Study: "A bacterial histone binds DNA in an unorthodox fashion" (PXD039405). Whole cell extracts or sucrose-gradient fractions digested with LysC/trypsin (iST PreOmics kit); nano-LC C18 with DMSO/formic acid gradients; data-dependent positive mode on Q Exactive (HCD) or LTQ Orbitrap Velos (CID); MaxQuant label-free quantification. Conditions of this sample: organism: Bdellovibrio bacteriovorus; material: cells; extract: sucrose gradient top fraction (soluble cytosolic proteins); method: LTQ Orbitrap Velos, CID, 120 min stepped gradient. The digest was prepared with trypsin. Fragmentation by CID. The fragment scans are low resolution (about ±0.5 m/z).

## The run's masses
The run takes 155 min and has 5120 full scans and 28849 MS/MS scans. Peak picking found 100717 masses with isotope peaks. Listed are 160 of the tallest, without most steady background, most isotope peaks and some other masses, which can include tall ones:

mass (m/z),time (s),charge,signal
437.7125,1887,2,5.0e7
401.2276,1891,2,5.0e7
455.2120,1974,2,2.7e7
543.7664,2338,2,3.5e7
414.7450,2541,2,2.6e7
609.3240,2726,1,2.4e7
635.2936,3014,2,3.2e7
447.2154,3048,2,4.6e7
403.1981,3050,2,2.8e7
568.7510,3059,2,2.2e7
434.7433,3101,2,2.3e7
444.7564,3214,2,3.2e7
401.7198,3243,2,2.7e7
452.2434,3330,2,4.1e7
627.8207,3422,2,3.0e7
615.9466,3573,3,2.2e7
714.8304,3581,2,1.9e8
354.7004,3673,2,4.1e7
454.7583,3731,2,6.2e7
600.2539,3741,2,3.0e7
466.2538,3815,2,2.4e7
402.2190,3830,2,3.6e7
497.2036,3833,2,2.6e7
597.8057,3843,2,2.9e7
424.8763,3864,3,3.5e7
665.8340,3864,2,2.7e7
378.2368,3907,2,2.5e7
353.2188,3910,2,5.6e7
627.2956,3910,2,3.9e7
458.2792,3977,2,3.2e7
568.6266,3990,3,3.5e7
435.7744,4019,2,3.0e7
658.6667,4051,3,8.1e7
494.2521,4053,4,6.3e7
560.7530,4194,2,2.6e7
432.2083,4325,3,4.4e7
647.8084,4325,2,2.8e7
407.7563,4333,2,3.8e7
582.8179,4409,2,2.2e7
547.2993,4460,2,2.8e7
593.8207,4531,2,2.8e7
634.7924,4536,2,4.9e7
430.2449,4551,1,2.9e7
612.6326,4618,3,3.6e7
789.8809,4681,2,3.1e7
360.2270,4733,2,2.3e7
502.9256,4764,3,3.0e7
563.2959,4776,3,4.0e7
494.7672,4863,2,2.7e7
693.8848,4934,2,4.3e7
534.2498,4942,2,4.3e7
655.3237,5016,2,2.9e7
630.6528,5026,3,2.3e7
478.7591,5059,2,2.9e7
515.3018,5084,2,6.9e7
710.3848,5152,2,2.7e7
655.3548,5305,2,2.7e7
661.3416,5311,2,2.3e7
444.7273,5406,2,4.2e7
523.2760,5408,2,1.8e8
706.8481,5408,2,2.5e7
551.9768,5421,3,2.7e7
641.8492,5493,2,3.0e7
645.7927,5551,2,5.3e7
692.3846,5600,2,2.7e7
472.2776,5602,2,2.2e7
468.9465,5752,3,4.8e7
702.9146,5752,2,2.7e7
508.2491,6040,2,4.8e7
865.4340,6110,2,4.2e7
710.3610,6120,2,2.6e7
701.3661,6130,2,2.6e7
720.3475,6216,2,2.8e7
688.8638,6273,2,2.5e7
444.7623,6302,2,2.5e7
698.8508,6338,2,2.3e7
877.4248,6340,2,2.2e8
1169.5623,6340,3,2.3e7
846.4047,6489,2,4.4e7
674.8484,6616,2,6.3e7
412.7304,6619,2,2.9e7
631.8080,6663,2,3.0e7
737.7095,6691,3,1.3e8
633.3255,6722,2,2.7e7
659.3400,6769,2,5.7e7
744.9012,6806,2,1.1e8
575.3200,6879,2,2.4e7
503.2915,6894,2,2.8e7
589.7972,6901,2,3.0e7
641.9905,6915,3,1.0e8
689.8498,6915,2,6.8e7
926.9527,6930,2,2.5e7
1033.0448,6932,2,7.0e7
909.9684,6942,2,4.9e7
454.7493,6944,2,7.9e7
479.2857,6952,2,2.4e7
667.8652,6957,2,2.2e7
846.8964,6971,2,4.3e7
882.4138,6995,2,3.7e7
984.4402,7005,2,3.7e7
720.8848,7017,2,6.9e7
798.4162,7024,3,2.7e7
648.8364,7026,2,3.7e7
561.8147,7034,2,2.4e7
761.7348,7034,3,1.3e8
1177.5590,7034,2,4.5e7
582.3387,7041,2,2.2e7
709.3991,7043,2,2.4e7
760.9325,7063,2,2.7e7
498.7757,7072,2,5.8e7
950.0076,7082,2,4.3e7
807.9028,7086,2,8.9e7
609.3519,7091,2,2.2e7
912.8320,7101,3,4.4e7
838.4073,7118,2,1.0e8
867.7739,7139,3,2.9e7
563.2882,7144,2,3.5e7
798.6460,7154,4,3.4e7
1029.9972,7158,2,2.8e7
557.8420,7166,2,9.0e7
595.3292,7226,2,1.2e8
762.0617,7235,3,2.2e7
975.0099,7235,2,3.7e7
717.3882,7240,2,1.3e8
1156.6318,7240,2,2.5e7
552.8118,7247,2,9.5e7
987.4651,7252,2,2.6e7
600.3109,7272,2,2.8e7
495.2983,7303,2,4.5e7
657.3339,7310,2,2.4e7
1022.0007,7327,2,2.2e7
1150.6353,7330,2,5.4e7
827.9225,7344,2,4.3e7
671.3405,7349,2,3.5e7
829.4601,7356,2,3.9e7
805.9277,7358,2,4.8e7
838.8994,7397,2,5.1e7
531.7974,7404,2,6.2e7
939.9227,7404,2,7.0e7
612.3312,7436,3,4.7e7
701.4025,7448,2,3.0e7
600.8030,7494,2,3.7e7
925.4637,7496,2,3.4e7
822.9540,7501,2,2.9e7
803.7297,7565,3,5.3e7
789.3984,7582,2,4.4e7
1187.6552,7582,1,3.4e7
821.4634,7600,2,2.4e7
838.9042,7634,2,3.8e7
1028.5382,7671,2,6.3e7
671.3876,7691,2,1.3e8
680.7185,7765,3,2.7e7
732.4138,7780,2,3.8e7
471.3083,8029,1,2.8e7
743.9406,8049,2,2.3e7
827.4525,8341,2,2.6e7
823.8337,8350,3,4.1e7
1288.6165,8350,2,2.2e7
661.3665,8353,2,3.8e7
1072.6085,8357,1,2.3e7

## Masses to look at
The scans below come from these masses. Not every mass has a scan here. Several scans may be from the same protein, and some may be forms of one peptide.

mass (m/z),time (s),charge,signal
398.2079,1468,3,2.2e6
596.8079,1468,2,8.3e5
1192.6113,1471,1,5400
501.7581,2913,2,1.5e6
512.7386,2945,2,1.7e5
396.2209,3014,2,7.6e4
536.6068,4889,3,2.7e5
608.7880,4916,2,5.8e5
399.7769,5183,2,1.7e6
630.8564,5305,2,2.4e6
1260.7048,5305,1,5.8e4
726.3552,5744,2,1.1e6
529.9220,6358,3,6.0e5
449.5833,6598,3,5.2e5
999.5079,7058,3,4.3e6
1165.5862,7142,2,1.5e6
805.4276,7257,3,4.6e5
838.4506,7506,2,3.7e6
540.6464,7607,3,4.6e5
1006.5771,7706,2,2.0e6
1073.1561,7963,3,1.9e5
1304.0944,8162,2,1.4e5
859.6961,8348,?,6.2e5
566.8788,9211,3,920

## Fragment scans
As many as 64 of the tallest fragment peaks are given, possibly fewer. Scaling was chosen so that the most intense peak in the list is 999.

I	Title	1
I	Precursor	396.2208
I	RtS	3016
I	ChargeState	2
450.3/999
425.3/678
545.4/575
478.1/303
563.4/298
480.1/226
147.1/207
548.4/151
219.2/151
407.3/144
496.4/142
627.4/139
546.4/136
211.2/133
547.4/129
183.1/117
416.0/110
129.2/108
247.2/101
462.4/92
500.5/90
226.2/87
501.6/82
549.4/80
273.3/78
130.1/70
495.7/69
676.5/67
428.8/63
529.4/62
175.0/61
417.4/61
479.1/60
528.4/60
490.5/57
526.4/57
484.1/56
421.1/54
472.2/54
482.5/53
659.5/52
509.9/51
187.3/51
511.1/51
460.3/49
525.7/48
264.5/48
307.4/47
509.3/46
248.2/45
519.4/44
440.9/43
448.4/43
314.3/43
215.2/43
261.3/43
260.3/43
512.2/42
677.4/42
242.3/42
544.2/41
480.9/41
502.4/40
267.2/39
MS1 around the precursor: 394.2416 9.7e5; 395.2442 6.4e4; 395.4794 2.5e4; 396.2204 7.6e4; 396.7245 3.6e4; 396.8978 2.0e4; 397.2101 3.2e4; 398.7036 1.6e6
Rank 1: no peptide assigned

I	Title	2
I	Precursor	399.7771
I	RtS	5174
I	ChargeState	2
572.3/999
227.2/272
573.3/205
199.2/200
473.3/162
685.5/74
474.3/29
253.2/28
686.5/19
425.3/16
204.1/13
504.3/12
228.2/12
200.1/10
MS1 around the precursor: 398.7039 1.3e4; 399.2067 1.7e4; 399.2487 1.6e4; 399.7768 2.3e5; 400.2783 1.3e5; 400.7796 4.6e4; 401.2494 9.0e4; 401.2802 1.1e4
Rank 1: ILVVGLGK, probability 99%
Protein: UDP-N-acetylmuramoylalanine--D-glutamate ligase (murD, Q6MIF8)
What each peak is:
572.3: y6
227.2: b2
573.3: y6 M+1
199.2: a2
473.3: y5
685.5: y7
474.3: y5 M+1
686.5: y7 M+1
425.3: b4
204.1: y2

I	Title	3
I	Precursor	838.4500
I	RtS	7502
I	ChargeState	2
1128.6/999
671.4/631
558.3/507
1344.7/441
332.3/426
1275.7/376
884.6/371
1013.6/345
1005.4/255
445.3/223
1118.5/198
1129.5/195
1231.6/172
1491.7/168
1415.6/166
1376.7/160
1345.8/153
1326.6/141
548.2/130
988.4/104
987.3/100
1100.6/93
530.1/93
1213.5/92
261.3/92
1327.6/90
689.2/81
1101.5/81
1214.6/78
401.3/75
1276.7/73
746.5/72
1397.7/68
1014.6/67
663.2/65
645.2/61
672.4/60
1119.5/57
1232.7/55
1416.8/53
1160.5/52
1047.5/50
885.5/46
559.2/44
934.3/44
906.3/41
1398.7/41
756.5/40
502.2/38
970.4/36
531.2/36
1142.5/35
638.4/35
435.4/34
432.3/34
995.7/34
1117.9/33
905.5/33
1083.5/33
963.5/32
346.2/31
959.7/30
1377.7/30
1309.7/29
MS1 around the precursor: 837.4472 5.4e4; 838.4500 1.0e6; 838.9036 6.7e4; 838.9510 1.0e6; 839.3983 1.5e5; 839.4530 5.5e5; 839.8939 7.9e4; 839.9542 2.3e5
Rank 1: ALDTFDENVILIAGGK, probability 99%
Protein: UDP-N-acetylmuramoylalanine--D-glutamate ligase (murD, Q6MIF8)
What each peak is:
1128.6: y11
671.4: y7
558.3: y6
1344.7: b12
332.3: y4
1275.7: y12
884.6: y9
1013.6: y10
1005.4: b9
445.3: y5
1118.5: b10
1129.5: y11 M+1
1231.6: b11
1491.7: y14
1415.6: b13
1376.7: y13
1345.8: b12 M+1
1326.6: b12-H2O
548.2: b5
988.4: b9-NH3
987.3: b9-H2O
1100.6: b10-H2O
1213.5: b11-H2O
261.3: y3
689.2: y13++
1276.7: y12 M+1
746.5: y14++
1397.7: b13-H2O
1014.6: y10 M+1
663.2: b6
645.2: b6-H2O
672.4: y7 M+1
1119.5: b10 M+1
1232.7: b11 M+1
1416.8: b13 M+1
885.5: y9 M+1
559.2: y6 M+1
906.3: b8
638.4: y12++
995.7: y10-H2O
1377.7: y13 M+1

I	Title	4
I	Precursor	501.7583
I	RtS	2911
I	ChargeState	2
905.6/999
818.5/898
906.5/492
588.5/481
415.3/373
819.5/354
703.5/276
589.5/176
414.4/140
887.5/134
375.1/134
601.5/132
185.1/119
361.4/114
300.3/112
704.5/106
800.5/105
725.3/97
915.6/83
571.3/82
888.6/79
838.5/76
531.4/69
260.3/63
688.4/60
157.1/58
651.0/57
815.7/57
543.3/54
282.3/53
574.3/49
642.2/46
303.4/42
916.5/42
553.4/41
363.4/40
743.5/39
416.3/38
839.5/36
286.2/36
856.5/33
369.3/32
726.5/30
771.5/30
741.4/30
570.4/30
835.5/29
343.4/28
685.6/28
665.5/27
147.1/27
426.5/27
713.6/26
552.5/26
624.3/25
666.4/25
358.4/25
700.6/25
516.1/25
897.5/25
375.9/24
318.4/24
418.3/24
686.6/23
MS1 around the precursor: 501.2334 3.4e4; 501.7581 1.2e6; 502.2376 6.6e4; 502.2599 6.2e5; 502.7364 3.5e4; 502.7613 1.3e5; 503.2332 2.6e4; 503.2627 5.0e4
Rank 1: DSGTAVEPVK, probability 90% or PSDDGVATLK, probability 5%
Protein: PilZ domain-containing protein (Bd3100, Q6MIQ1)
What each peak is (first sequence):
414.4: b5-H2O
887.5: y9
185.1: b2-H2O
361.4: b4
800.5: y8
571.3: y5
888.6: y9 M+1
838.5: b9-H2O
531.4: b6
260.3: b3
553.4: y5-H2O
743.5: y7
839.5: b9-H2O M+1
856.5: b9
147.1: y1

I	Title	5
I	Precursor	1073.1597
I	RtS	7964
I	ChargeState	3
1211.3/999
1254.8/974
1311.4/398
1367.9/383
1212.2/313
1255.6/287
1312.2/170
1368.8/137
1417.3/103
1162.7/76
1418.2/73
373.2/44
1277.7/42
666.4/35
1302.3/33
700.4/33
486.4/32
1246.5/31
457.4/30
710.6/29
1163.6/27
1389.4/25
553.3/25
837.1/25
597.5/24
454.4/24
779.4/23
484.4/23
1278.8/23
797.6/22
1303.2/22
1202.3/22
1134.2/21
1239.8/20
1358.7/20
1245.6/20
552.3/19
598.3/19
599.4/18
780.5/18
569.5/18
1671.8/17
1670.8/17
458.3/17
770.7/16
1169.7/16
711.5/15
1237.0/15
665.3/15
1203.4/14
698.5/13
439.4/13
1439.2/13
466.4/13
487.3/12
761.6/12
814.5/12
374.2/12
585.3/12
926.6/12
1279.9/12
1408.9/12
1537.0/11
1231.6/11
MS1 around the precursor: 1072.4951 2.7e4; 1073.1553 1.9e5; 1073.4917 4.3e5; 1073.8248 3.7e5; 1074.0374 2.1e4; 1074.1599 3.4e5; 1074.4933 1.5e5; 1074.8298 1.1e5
Rank 1: IGDVVLLSPGC[Carbamidomethyl]SSFDMFDSFEERGDYFK, probability 90%
Protein: UDP-N-acetylmuramoylalanine--D-glutamate ligase (murD, Q6MIF8)
What each peak is:
1211.3: y20++
1254.8: y21++
1311.4: y22++
1367.9: y23++
1417.3: y24++
1162.7: y19++
1277.7: y10
1302.3: y22-H2O++
457.4: y3
710.6: b7
837.1: y21+++
597.5: b6
484.4: b5
1278.8: y10 M+1
797.6: b8
1202.3: y20-H2O++
1134.2: y18++
1358.7: y23-H2O++
711.5: b7 M+1

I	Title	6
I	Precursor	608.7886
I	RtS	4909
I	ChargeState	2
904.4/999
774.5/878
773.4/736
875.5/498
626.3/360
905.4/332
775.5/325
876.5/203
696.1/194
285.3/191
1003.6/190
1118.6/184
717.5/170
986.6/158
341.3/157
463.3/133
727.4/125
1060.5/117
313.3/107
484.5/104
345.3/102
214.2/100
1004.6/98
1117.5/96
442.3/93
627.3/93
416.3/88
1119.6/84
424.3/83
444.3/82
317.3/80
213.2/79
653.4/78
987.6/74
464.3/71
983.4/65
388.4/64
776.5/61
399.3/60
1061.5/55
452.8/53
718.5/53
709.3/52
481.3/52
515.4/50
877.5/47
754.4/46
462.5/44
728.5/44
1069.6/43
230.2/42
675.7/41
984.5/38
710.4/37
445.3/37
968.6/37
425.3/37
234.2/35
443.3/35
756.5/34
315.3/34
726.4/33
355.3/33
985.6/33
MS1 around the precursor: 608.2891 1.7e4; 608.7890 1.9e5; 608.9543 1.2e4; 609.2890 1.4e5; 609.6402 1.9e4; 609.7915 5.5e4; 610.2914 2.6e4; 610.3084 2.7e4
Rank 1: VGGVMFYNDSK, probability 99%
Protein: UDP-N-acetylmuramoylalanine--D-glutamate ligase (murD, Q6MIF8)
What each peak is:
904.4: y7
773.4: y6
626.3: y5
905.4: y7 M+1
285.3: a4
1003.6: y8
986.6: y8-NH3
463.3: y4
1060.5: y9
313.3: b4
214.2: b3
1004.6: y8 M+1
1117.5: y10
627.3: y5 M+1
444.3: b5
987.6: y8-NH3 M+1
983.4: b9
1061.5: y9 M+1
452.8: y7++
754.4: b7
984.5: b9 M+1
234.2: y2
726.4: a7

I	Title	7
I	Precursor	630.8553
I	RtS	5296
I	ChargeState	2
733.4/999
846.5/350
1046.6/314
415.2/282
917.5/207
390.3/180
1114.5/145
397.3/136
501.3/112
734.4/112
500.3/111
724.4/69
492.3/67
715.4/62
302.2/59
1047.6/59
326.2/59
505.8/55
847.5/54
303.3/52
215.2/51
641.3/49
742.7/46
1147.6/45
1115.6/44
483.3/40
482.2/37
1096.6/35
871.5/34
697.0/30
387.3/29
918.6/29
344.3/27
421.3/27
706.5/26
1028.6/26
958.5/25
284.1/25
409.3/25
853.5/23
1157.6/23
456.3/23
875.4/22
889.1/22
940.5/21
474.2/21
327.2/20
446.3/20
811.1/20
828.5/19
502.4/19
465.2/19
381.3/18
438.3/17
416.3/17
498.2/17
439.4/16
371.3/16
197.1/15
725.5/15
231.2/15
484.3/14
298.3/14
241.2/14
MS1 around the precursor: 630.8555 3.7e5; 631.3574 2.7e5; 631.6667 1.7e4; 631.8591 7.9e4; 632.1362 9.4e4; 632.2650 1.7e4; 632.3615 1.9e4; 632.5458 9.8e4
Rank 1: ITEAILTESGVK, probability 99%
Protein: UDP-N-acetylmuramoylalanine--D-glutamate ligase (murD, Q6MIF8)
What each peak is:
733.4: y7
846.5: y8
1046.6: y10
415.2: b4
917.5: y9
390.3: y4
1114.5: b11
397.3: b4-H2O
501.3: y5-H2O
734.4: y7 M+1
500.3: a5
724.4: b7-H2O
715.4: y7-H2O
1047.6: y10 M+1
326.2: b3-H2O
847.5: y8 M+1
215.2: b2
641.3: b6
1147.6: y11
1115.6: b11 M+1
1096.6: b11-H2O
871.5: b8
387.3: a4
918.6: y9 M+1
344.3: b3
1028.6: y10-H2O
958.5: b9
853.5: b8-H2O
940.5: b9-H2O
828.5: y8-H2O
502.4: y5-H2O M+1
416.3: b4 M+1
197.1: b2-H2O

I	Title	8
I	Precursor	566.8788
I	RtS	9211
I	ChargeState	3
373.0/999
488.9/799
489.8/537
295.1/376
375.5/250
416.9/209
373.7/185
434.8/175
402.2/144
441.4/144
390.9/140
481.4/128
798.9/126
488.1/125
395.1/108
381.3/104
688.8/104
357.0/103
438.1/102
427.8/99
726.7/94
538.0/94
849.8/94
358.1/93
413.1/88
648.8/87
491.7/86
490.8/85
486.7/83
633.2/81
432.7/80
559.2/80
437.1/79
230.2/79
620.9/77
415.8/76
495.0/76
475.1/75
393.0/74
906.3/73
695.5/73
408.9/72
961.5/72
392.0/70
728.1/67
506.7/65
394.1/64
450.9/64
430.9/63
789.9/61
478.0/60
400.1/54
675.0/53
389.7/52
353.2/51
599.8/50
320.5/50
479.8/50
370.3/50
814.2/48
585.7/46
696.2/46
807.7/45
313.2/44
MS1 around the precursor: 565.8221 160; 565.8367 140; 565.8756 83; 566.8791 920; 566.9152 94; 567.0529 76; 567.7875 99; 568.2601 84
Rank 1: no reliable match

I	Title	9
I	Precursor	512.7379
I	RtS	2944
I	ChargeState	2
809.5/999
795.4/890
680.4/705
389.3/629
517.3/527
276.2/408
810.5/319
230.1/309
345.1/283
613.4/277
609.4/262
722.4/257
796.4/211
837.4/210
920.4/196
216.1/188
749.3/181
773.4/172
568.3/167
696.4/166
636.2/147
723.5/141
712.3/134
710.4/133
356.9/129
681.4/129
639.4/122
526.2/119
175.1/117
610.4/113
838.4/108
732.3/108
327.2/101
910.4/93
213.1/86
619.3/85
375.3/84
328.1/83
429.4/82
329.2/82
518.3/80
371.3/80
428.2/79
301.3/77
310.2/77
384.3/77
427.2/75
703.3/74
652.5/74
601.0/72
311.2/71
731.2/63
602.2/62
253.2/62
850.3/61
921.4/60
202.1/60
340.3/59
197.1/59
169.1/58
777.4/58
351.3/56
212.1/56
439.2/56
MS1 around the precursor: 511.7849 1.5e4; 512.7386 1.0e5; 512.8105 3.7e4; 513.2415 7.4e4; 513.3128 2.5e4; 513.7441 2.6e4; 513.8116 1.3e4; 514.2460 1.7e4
Rank 1: NDDYQITR, probability 99%
Protein: Tetratricopeptide repeat protein (Bd1474, Q6MMZ5)
What each peak is:
795.4: y6
680.4: y5
389.3: y3
517.3: y4
276.2: y2
230.1: b2
345.1: b3
796.4: y6 M+1
749.3: b6
636.2: b5
681.4: y5 M+1
175.1: y1
732.3: b6-NH3
327.2: b3-H2O
910.4: y7
213.1: b2-NH3
619.3: b5-NH3
518.3: y4 M+1
371.3: y3-H2O
731.2: b6-H2O
850.3: b7
202.1: a2
777.4: y6-H2O
212.1: b2-H2O

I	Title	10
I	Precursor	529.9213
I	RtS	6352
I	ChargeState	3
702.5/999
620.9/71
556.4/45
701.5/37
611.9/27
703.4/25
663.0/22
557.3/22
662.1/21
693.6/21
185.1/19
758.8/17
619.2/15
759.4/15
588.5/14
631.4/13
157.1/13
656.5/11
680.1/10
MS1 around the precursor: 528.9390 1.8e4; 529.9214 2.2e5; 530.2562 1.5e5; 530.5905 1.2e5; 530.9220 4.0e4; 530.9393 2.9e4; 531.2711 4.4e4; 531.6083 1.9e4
Rank 1: ALYEYDYIWHSK, probability 90%
Protein: PilZ domain-containing protein (Bd3100, Q6MIQ1)
What each peak is:
702.5: y10++
620.9: y9++
556.4: y8++
611.9: y9-H2O++
693.6: y10-H2O++

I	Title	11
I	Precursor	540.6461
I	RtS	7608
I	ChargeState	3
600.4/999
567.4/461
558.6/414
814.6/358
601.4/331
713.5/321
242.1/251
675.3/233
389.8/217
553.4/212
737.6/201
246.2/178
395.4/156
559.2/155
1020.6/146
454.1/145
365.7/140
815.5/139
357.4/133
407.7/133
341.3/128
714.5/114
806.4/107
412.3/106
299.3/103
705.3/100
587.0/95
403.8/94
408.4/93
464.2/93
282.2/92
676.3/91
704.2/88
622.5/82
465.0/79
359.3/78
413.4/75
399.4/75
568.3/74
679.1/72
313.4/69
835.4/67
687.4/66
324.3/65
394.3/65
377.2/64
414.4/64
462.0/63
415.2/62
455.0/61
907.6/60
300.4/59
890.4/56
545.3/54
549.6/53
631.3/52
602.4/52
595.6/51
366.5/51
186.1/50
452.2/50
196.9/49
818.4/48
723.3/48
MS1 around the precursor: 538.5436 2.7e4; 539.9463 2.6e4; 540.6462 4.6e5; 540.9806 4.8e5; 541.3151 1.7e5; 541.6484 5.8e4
Rank 1: none found

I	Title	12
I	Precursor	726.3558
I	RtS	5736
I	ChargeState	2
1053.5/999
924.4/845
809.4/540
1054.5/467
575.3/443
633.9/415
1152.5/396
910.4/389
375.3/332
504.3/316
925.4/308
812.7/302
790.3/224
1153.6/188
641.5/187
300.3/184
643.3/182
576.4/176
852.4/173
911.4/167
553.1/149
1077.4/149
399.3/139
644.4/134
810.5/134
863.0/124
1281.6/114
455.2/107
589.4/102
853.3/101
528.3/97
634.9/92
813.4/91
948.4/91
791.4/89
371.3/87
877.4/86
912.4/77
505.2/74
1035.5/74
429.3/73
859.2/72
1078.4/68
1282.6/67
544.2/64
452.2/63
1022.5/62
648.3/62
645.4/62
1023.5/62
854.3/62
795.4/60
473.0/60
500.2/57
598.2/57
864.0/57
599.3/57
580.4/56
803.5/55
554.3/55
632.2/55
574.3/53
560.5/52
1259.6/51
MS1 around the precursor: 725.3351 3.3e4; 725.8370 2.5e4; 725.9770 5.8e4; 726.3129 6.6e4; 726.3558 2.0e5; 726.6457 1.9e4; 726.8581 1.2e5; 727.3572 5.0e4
Rank 1: VAEVEDFSAESIR, probability 99%
Protein: PilZ domain-containing protein (Bd3100, Q6MIQ1)
What each peak is:
1053.5: y9
924.4: y8
809.4: y7
1054.5: y9 M+1
575.3: y5
1152.5: y10
375.3: y3
504.3: y4
925.4: y8 M+1
790.3: b7
1153.6: y10 M+1
641.5: y11++
300.3: b3
643.3: b6
576.4: y5 M+1
1077.4: b10
399.3: b4
810.5: y7 M+1
1281.6: y11
528.3: b5
948.4: b9
371.3: a4
877.4: b8
505.2: y4 M+1
1035.5: y9-H2O
1078.4: b10 M+1
1282.6: y11 M+1
500.2: a5
1259.6: b12-H2O

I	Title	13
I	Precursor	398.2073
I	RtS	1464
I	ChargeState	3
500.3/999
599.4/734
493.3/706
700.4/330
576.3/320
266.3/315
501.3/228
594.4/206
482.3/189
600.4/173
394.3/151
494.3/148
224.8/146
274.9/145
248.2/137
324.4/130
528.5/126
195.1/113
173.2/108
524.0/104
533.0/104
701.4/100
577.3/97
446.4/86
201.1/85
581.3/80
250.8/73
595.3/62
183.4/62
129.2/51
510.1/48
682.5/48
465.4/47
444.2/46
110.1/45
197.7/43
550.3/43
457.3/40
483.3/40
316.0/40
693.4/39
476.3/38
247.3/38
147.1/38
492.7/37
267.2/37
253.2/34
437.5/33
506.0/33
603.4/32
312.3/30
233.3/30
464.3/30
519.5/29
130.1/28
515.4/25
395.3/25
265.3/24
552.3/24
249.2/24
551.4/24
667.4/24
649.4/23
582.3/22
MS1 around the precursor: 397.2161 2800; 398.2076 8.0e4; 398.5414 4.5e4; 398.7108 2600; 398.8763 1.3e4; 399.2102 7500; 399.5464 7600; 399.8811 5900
Rank 1: HGAQVTVTDHK, probability 99%
Protein: UDP-N-acetylmuramoylalanine--D-glutamate ligase (murD, Q6MIF8)
What each peak is:
500.3: y4
599.4: y5
493.3: b5
700.4: y6
576.3: b6-H2O
266.3: b3 or y2-H2O
501.3: y4 M+1
594.4: b6
482.3: y4-H2O
600.4: y5 M+1
394.3: b4
494.3: b5 M+1
248.2: b3-H2O
528.5: y10++
195.1: b2
524.0: b10++
701.4: y6 M+1
577.3: b6-H2O M+1
446.4: b9-H2O++
581.3: y5-H2O
595.3: b6 M+1
129.2: y1-H2O
693.4: b7
247.3: b5++
147.1: y1
464.3: y8++
395.3: b4 M+1

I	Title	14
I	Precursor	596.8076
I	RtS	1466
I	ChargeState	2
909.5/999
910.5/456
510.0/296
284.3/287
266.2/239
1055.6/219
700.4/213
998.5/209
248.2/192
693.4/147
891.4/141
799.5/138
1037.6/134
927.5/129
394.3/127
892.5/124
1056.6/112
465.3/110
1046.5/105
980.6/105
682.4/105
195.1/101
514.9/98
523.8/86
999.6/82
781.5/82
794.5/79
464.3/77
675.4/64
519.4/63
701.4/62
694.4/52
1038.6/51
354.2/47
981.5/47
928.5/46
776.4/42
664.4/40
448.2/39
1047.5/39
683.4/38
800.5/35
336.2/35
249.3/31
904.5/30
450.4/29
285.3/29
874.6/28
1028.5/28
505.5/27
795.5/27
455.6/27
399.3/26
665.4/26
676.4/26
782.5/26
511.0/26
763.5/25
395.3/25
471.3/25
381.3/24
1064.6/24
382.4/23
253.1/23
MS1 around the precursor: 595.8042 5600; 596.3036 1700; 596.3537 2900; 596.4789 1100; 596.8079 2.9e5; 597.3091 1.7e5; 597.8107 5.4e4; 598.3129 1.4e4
The same neutral mass as scan 13, in a different charge state and at about the same time. Shared peaks include scan 13's b2, b4, b7, b10++, y6 and y8++.
Rank 1: HGAQVTVTDHK, probability 99%
Protein: UDP-N-acetylmuramoylalanine--D-glutamate ligase (murD, Q6MIF8)
What each peak is:
909.5: b9
910.5: b9 M+1
284.3: y2
266.2: b3 or y2-H2O
1055.6: y10
700.4: y6
998.5: y9
248.2: b3-H2O
693.4: b7
891.4: b9-H2O
799.5: y7
1037.6: y10-H2O
927.5: y8
394.3: b4
1056.6: y10 M+1
465.3: a5
1046.5: b10
980.6: y9-H2O
682.4: y6-H2O
195.1: b2
523.8: b10++
999.6: y9 M+1
781.5: y7-H2O
794.5: b8
464.3: y8++
675.4: b7-H2O
701.4: y6 M+1
694.4: b7 M+1
928.5: y8 M+1
776.4: b8-H2O
1047.5: b10 M+1
800.5: y7 M+1
1028.5: b10-H2O
795.5: b8 M+1
399.3: y3
395.3: b4 M+1
381.3: y3-H2O

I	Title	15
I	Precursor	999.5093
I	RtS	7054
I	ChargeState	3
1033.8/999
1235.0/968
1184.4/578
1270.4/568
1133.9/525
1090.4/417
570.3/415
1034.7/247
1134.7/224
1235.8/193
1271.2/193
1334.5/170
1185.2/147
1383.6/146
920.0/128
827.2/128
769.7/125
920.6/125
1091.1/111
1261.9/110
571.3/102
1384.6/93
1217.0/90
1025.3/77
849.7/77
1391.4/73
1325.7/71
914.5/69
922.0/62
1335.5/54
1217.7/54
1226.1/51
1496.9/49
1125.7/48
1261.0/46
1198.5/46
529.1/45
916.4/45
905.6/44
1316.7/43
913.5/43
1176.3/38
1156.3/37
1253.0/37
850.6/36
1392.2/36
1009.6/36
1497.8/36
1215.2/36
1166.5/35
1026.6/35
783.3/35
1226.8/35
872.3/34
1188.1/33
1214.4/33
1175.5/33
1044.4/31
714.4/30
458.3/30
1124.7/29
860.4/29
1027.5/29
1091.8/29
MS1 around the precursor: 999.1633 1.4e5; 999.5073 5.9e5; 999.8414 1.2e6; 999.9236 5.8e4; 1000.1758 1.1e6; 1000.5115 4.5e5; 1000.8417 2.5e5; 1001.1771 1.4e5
Rank 1: NTNQATTSILNADDNAVVELARDPAVQR, probability 99%
Protein: UDP-N-acetylmuramoylalanine--D-glutamate ligase (murD, Q6MIF8)
What each peak is:
1033.8: y19++
1235.0: y23++
1184.4: y22++
1270.4: y24++
1133.9: y21++
1090.4: y20++
570.3: y5
1334.5: y25++
920.0: y17++
827.2: y15++
769.7: y14++
571.3: y5 M+1
1391.4: y26++
914.5: b9-NH3
1026.6: b10-H2O
1214.4: b23++
1044.4: b10
714.4: b7-NH3
458.3: b4

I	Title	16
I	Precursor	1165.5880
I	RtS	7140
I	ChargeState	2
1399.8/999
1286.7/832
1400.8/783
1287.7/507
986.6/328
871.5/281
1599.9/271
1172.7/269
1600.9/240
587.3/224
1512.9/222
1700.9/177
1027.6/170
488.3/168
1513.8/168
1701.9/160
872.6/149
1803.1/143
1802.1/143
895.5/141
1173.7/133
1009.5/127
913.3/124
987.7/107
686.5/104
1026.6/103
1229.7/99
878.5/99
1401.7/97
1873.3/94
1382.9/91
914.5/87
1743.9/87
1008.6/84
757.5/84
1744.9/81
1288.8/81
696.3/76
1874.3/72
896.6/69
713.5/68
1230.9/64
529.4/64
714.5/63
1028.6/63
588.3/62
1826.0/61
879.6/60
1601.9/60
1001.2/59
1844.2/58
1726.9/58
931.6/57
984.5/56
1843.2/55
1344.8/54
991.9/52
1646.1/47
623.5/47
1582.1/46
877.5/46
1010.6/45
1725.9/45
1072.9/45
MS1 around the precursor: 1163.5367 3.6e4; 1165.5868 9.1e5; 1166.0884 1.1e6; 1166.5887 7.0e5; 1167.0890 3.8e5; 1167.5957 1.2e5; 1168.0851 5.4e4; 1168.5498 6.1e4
Rank 1: NTNQATTSILNADDNAVVELAR, probability 99%
Protein: UDP-N-acetylmuramoylalanine--D-glutamate ligase (murD, Q6MIF8)
What each peak is:
1399.8: y13
1286.7: y12
1400.8: y13 M+1
1287.7: y12 M+1
986.6: y9
871.5: y8
1599.9: y15
1172.7: y11
1600.9: y15 M+1
587.3: y5
1512.9: y14
1700.9: y16
1027.6: b10-NH3
488.3: y4
1513.8: y14 M+1
1701.9: y16 M+1
872.6: y8 M+1
1803.1: y17 M+1
1802.1: y17
1173.7: y11 M+1
987.7: y9 M+1
686.5: y6
1026.6: b10-H2O
1229.7: b12
1743.9: b17
757.5: y7
1744.9: b17 M+1
713.5: b7-H2O
529.4: b5
1028.6: b10-NH3 M+1
588.3: y5 M+1
1826.0: b18-NH3
1001.2: y19++
1726.9: b17-NH3
931.6: b9
1344.8: b13
1725.9: b17-H2O

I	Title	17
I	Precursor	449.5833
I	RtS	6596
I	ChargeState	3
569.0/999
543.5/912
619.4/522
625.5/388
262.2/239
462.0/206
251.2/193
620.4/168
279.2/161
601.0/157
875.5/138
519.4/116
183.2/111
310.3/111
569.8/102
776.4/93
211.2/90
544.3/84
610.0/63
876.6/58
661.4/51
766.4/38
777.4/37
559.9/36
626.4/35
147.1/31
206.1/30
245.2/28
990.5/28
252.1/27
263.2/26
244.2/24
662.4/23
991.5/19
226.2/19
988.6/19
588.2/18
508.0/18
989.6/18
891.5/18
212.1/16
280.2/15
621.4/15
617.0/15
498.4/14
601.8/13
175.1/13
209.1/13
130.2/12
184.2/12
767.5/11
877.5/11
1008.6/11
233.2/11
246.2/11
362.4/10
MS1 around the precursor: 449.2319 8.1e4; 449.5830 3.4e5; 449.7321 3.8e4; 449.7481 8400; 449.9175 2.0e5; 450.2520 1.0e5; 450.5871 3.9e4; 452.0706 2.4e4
Rank 1: PLVDYLRLDDK, probability 99%
Protein: UDP-N-acetylmuramoylalanine--D-glutamate ligase (murD, Q6MIF8)
What each peak is:
569.0: y9++
543.5: b9++
625.5: y10++
262.2: y2
462.0: y7++
601.0: b10++
519.4: y8++
183.2: a2
310.3: b3
211.2: b2
559.9: y9-H2O++
147.1: y1
245.2: y2-NH3
244.2: y2-H2O

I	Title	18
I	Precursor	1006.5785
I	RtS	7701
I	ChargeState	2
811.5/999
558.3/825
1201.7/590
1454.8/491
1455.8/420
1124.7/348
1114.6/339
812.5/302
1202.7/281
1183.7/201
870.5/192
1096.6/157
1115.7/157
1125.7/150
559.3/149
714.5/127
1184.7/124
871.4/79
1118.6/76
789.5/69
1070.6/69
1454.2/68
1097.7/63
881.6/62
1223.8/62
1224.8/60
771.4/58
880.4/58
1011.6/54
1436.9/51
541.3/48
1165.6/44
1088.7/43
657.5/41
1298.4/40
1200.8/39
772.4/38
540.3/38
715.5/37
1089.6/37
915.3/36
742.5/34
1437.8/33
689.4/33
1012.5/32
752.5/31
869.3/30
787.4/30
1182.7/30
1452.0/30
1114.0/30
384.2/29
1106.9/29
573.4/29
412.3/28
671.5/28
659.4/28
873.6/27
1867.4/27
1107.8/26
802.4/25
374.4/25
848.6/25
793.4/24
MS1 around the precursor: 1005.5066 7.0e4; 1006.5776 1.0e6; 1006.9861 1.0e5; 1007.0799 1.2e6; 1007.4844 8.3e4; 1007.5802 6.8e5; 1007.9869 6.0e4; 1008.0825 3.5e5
Rank 1: TFIAQDLVILSPGVPSNLK, probability 99%
Protein: UDP-N-acetylmuramoylalanine--D-glutamate ligase (murD, Q6MIF8)
What each peak is:
811.5: y8
558.3: y5
1201.7: b11
1454.8: b14
1455.8: b14 M+1
1124.7: y11
1114.6: b10
812.5: y8 M+1
1202.7: b11 M+1
1183.7: b11-H2O
870.5: b8-H2O
1096.6: b10-H2O
1115.7: b10 M+1
1125.7: y11 M+1
559.3: y5 M+1
714.5: y7
789.5: b7
1223.8: y12
1224.8: y12 M+1
771.4: b7-H2O
880.4: y9-H2O
1011.6: y10
1436.9: b14-H2O
541.3: y5-NH3
657.5: y6
540.3: y5-H2O
715.5: y7 M+1
1012.5: y10 M+1
1452.0: y14
659.4: b6-NH3
873.6: y17-H2O++

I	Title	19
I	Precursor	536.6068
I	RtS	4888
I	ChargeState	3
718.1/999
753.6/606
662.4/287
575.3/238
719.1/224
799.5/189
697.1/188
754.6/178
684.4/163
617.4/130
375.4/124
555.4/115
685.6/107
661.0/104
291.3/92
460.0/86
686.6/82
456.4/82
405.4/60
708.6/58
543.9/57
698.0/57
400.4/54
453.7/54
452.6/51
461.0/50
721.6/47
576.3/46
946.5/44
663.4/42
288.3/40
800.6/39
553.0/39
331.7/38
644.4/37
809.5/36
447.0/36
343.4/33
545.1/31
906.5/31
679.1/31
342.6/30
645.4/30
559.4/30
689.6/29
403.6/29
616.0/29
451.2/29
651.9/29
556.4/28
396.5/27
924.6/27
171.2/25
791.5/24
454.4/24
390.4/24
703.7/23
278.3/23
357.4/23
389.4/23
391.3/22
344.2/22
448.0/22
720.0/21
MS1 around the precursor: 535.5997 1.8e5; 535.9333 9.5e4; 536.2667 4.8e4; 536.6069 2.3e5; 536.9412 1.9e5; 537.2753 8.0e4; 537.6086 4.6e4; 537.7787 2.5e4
Compared with scan 12, this peptide measures about 156.10 Da heavier. Recurring here: that scan's y3, y5, y7 and y8. Moved by the same mass: that scan's b3 to 456.4 (b4 here), b4 to 555.4 (b5 here), b5 to 684.4 (b6 here), b6 to 799.5 (b7 here), b7 to 946.5 (b8 here).
Rank 1: RVAEVEDFSAESIR, probability 99%
Protein: PilZ domain-containing protein (Bd3100, Q6MIQ1)
What each peak is:
662.4: y6
575.3: y5
799.5: b7
684.4: b6
617.4: b11++
375.4: y3
555.4: b5
661.0: b12++
456.4: b4
405.4: y7++
400.4: b7++
576.3: y5 M+1
946.5: b8
663.4: y6 M+1
288.3: y2
800.6: b7 M+1
553.0: b10++
644.4: y6-H2O
809.5: y7
906.5: y8-H2O
556.4: b5 M+1
924.6: y8

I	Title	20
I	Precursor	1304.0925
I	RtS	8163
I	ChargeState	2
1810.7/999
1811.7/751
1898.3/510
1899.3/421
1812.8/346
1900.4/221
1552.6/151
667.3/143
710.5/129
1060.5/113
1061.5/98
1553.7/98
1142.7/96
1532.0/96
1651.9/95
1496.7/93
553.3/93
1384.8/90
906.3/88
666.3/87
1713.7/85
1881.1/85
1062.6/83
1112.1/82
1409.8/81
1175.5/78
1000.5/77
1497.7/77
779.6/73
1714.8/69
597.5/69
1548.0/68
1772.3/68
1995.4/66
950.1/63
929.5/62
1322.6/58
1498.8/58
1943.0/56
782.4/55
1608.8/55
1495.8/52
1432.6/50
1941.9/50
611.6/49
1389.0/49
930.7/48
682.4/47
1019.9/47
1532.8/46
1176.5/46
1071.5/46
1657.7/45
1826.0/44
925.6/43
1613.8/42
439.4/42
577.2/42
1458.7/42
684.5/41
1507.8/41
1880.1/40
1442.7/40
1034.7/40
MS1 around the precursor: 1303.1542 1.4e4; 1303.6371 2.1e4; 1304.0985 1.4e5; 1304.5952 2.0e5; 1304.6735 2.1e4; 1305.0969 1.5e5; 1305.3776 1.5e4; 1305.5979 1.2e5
Relative to scan 5, the neutral mass is about 610.29 Da lighter. Shared peaks include scan 5's b6 and b7. Moved by the same mass, divided by the ion's charge: that scan's y10 to 667.3 (y5 here), y20++ to 906.3 (y15++ here), y24++ to 1112.1 (y19++ here).
Rank 1: IGDVVLLSPGC[Carbamidomethyl]SSFDMFDSFEER, probability 99%
Protein: UDP-N-acetylmuramoylalanine--D-glutamate ligase (murD, Q6MIF8)
What each peak is:
1810.7: y15
1811.7: y15 M+1
667.3: y5
710.5: b7
1060.5: y8
1496.7: y12
906.3: y15++
1713.7: y14
1112.1: y19++
1175.5: y9
1497.7: y12 M+1
779.6: b8-H2O
1714.8: y14 M+1
597.5: b6
929.5: y7
1322.6: y10
782.4: y6
1432.6: b14
682.4: a7
1176.5: y9 M+1
1826.0: b17

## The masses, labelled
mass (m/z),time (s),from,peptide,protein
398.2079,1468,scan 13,HGAQVTVTDHK,murD
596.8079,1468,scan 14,HGAQVTVTDHK,murD
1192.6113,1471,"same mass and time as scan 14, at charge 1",HGAQVTVTDHK,murD
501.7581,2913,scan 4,DSGTAVEPVK,PilZ domain-containing protein (Q6MIQ1)
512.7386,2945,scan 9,NDDYQITR,Tetratricopeptide repeat protein (Q6MMZ5)
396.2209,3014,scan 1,no label,-
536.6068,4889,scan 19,RVAEVEDFSAESIR,PilZ domain-containing protein (Q6MIQ1)
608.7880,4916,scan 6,VGGVMFYNDSK,murD
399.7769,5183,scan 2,ILVVGLGK,murD
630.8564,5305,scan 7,ITEAILTESGVK,murD
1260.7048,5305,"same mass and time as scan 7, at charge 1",ITEAILTESGVK,murD
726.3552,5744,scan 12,VAEVEDFSAESIR,PilZ domain-containing protein (Q6MIQ1)
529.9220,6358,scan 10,ALYEYDYIWHSK,PilZ domain-containing protein (Q6MIQ1)
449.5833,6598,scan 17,PLVDYLRLDDK,murD
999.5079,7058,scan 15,NTNQATTSILNADDNAVVELARDPAVQR,murD
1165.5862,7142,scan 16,NTNQATTSILNADDNAVVELAR,murD
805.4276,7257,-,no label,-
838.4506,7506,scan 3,ALDTFDENVILIAGGK,murD
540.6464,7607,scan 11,no label,-
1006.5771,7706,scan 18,TFIAQDLVILSPGVPSNLK,murD
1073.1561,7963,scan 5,IGDVVLLSPGC[Carbamidomethyl]SSFDMFDSFEERGDYFK,murD
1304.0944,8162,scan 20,IGDVVLLSPGC[Carbamidomethyl]SSFDMFDSFEER,murD
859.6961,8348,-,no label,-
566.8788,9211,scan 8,no label,-

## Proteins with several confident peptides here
- Scans 2, 3, 5, 6, 7, 13, 14, 15, 16, 17, 18 and 20: 11 peptides of UDP-N-acetylmuramoylalanine--D-glutamate ligase (murD, Q6MIF8). These scans cover residues 13-20, 32-42, 70-88, 130-141, 151-161, 214-241, 334-344, 354-369 and 428-455 of its 462 residues.
- Scans 4, 10, 12 and 19: 4 peptides of PilZ domain-containing protein (Bd3100, Q6MIQ1). These scans cover residues 121-132, 138-151 and 242-251 of its 275 residues.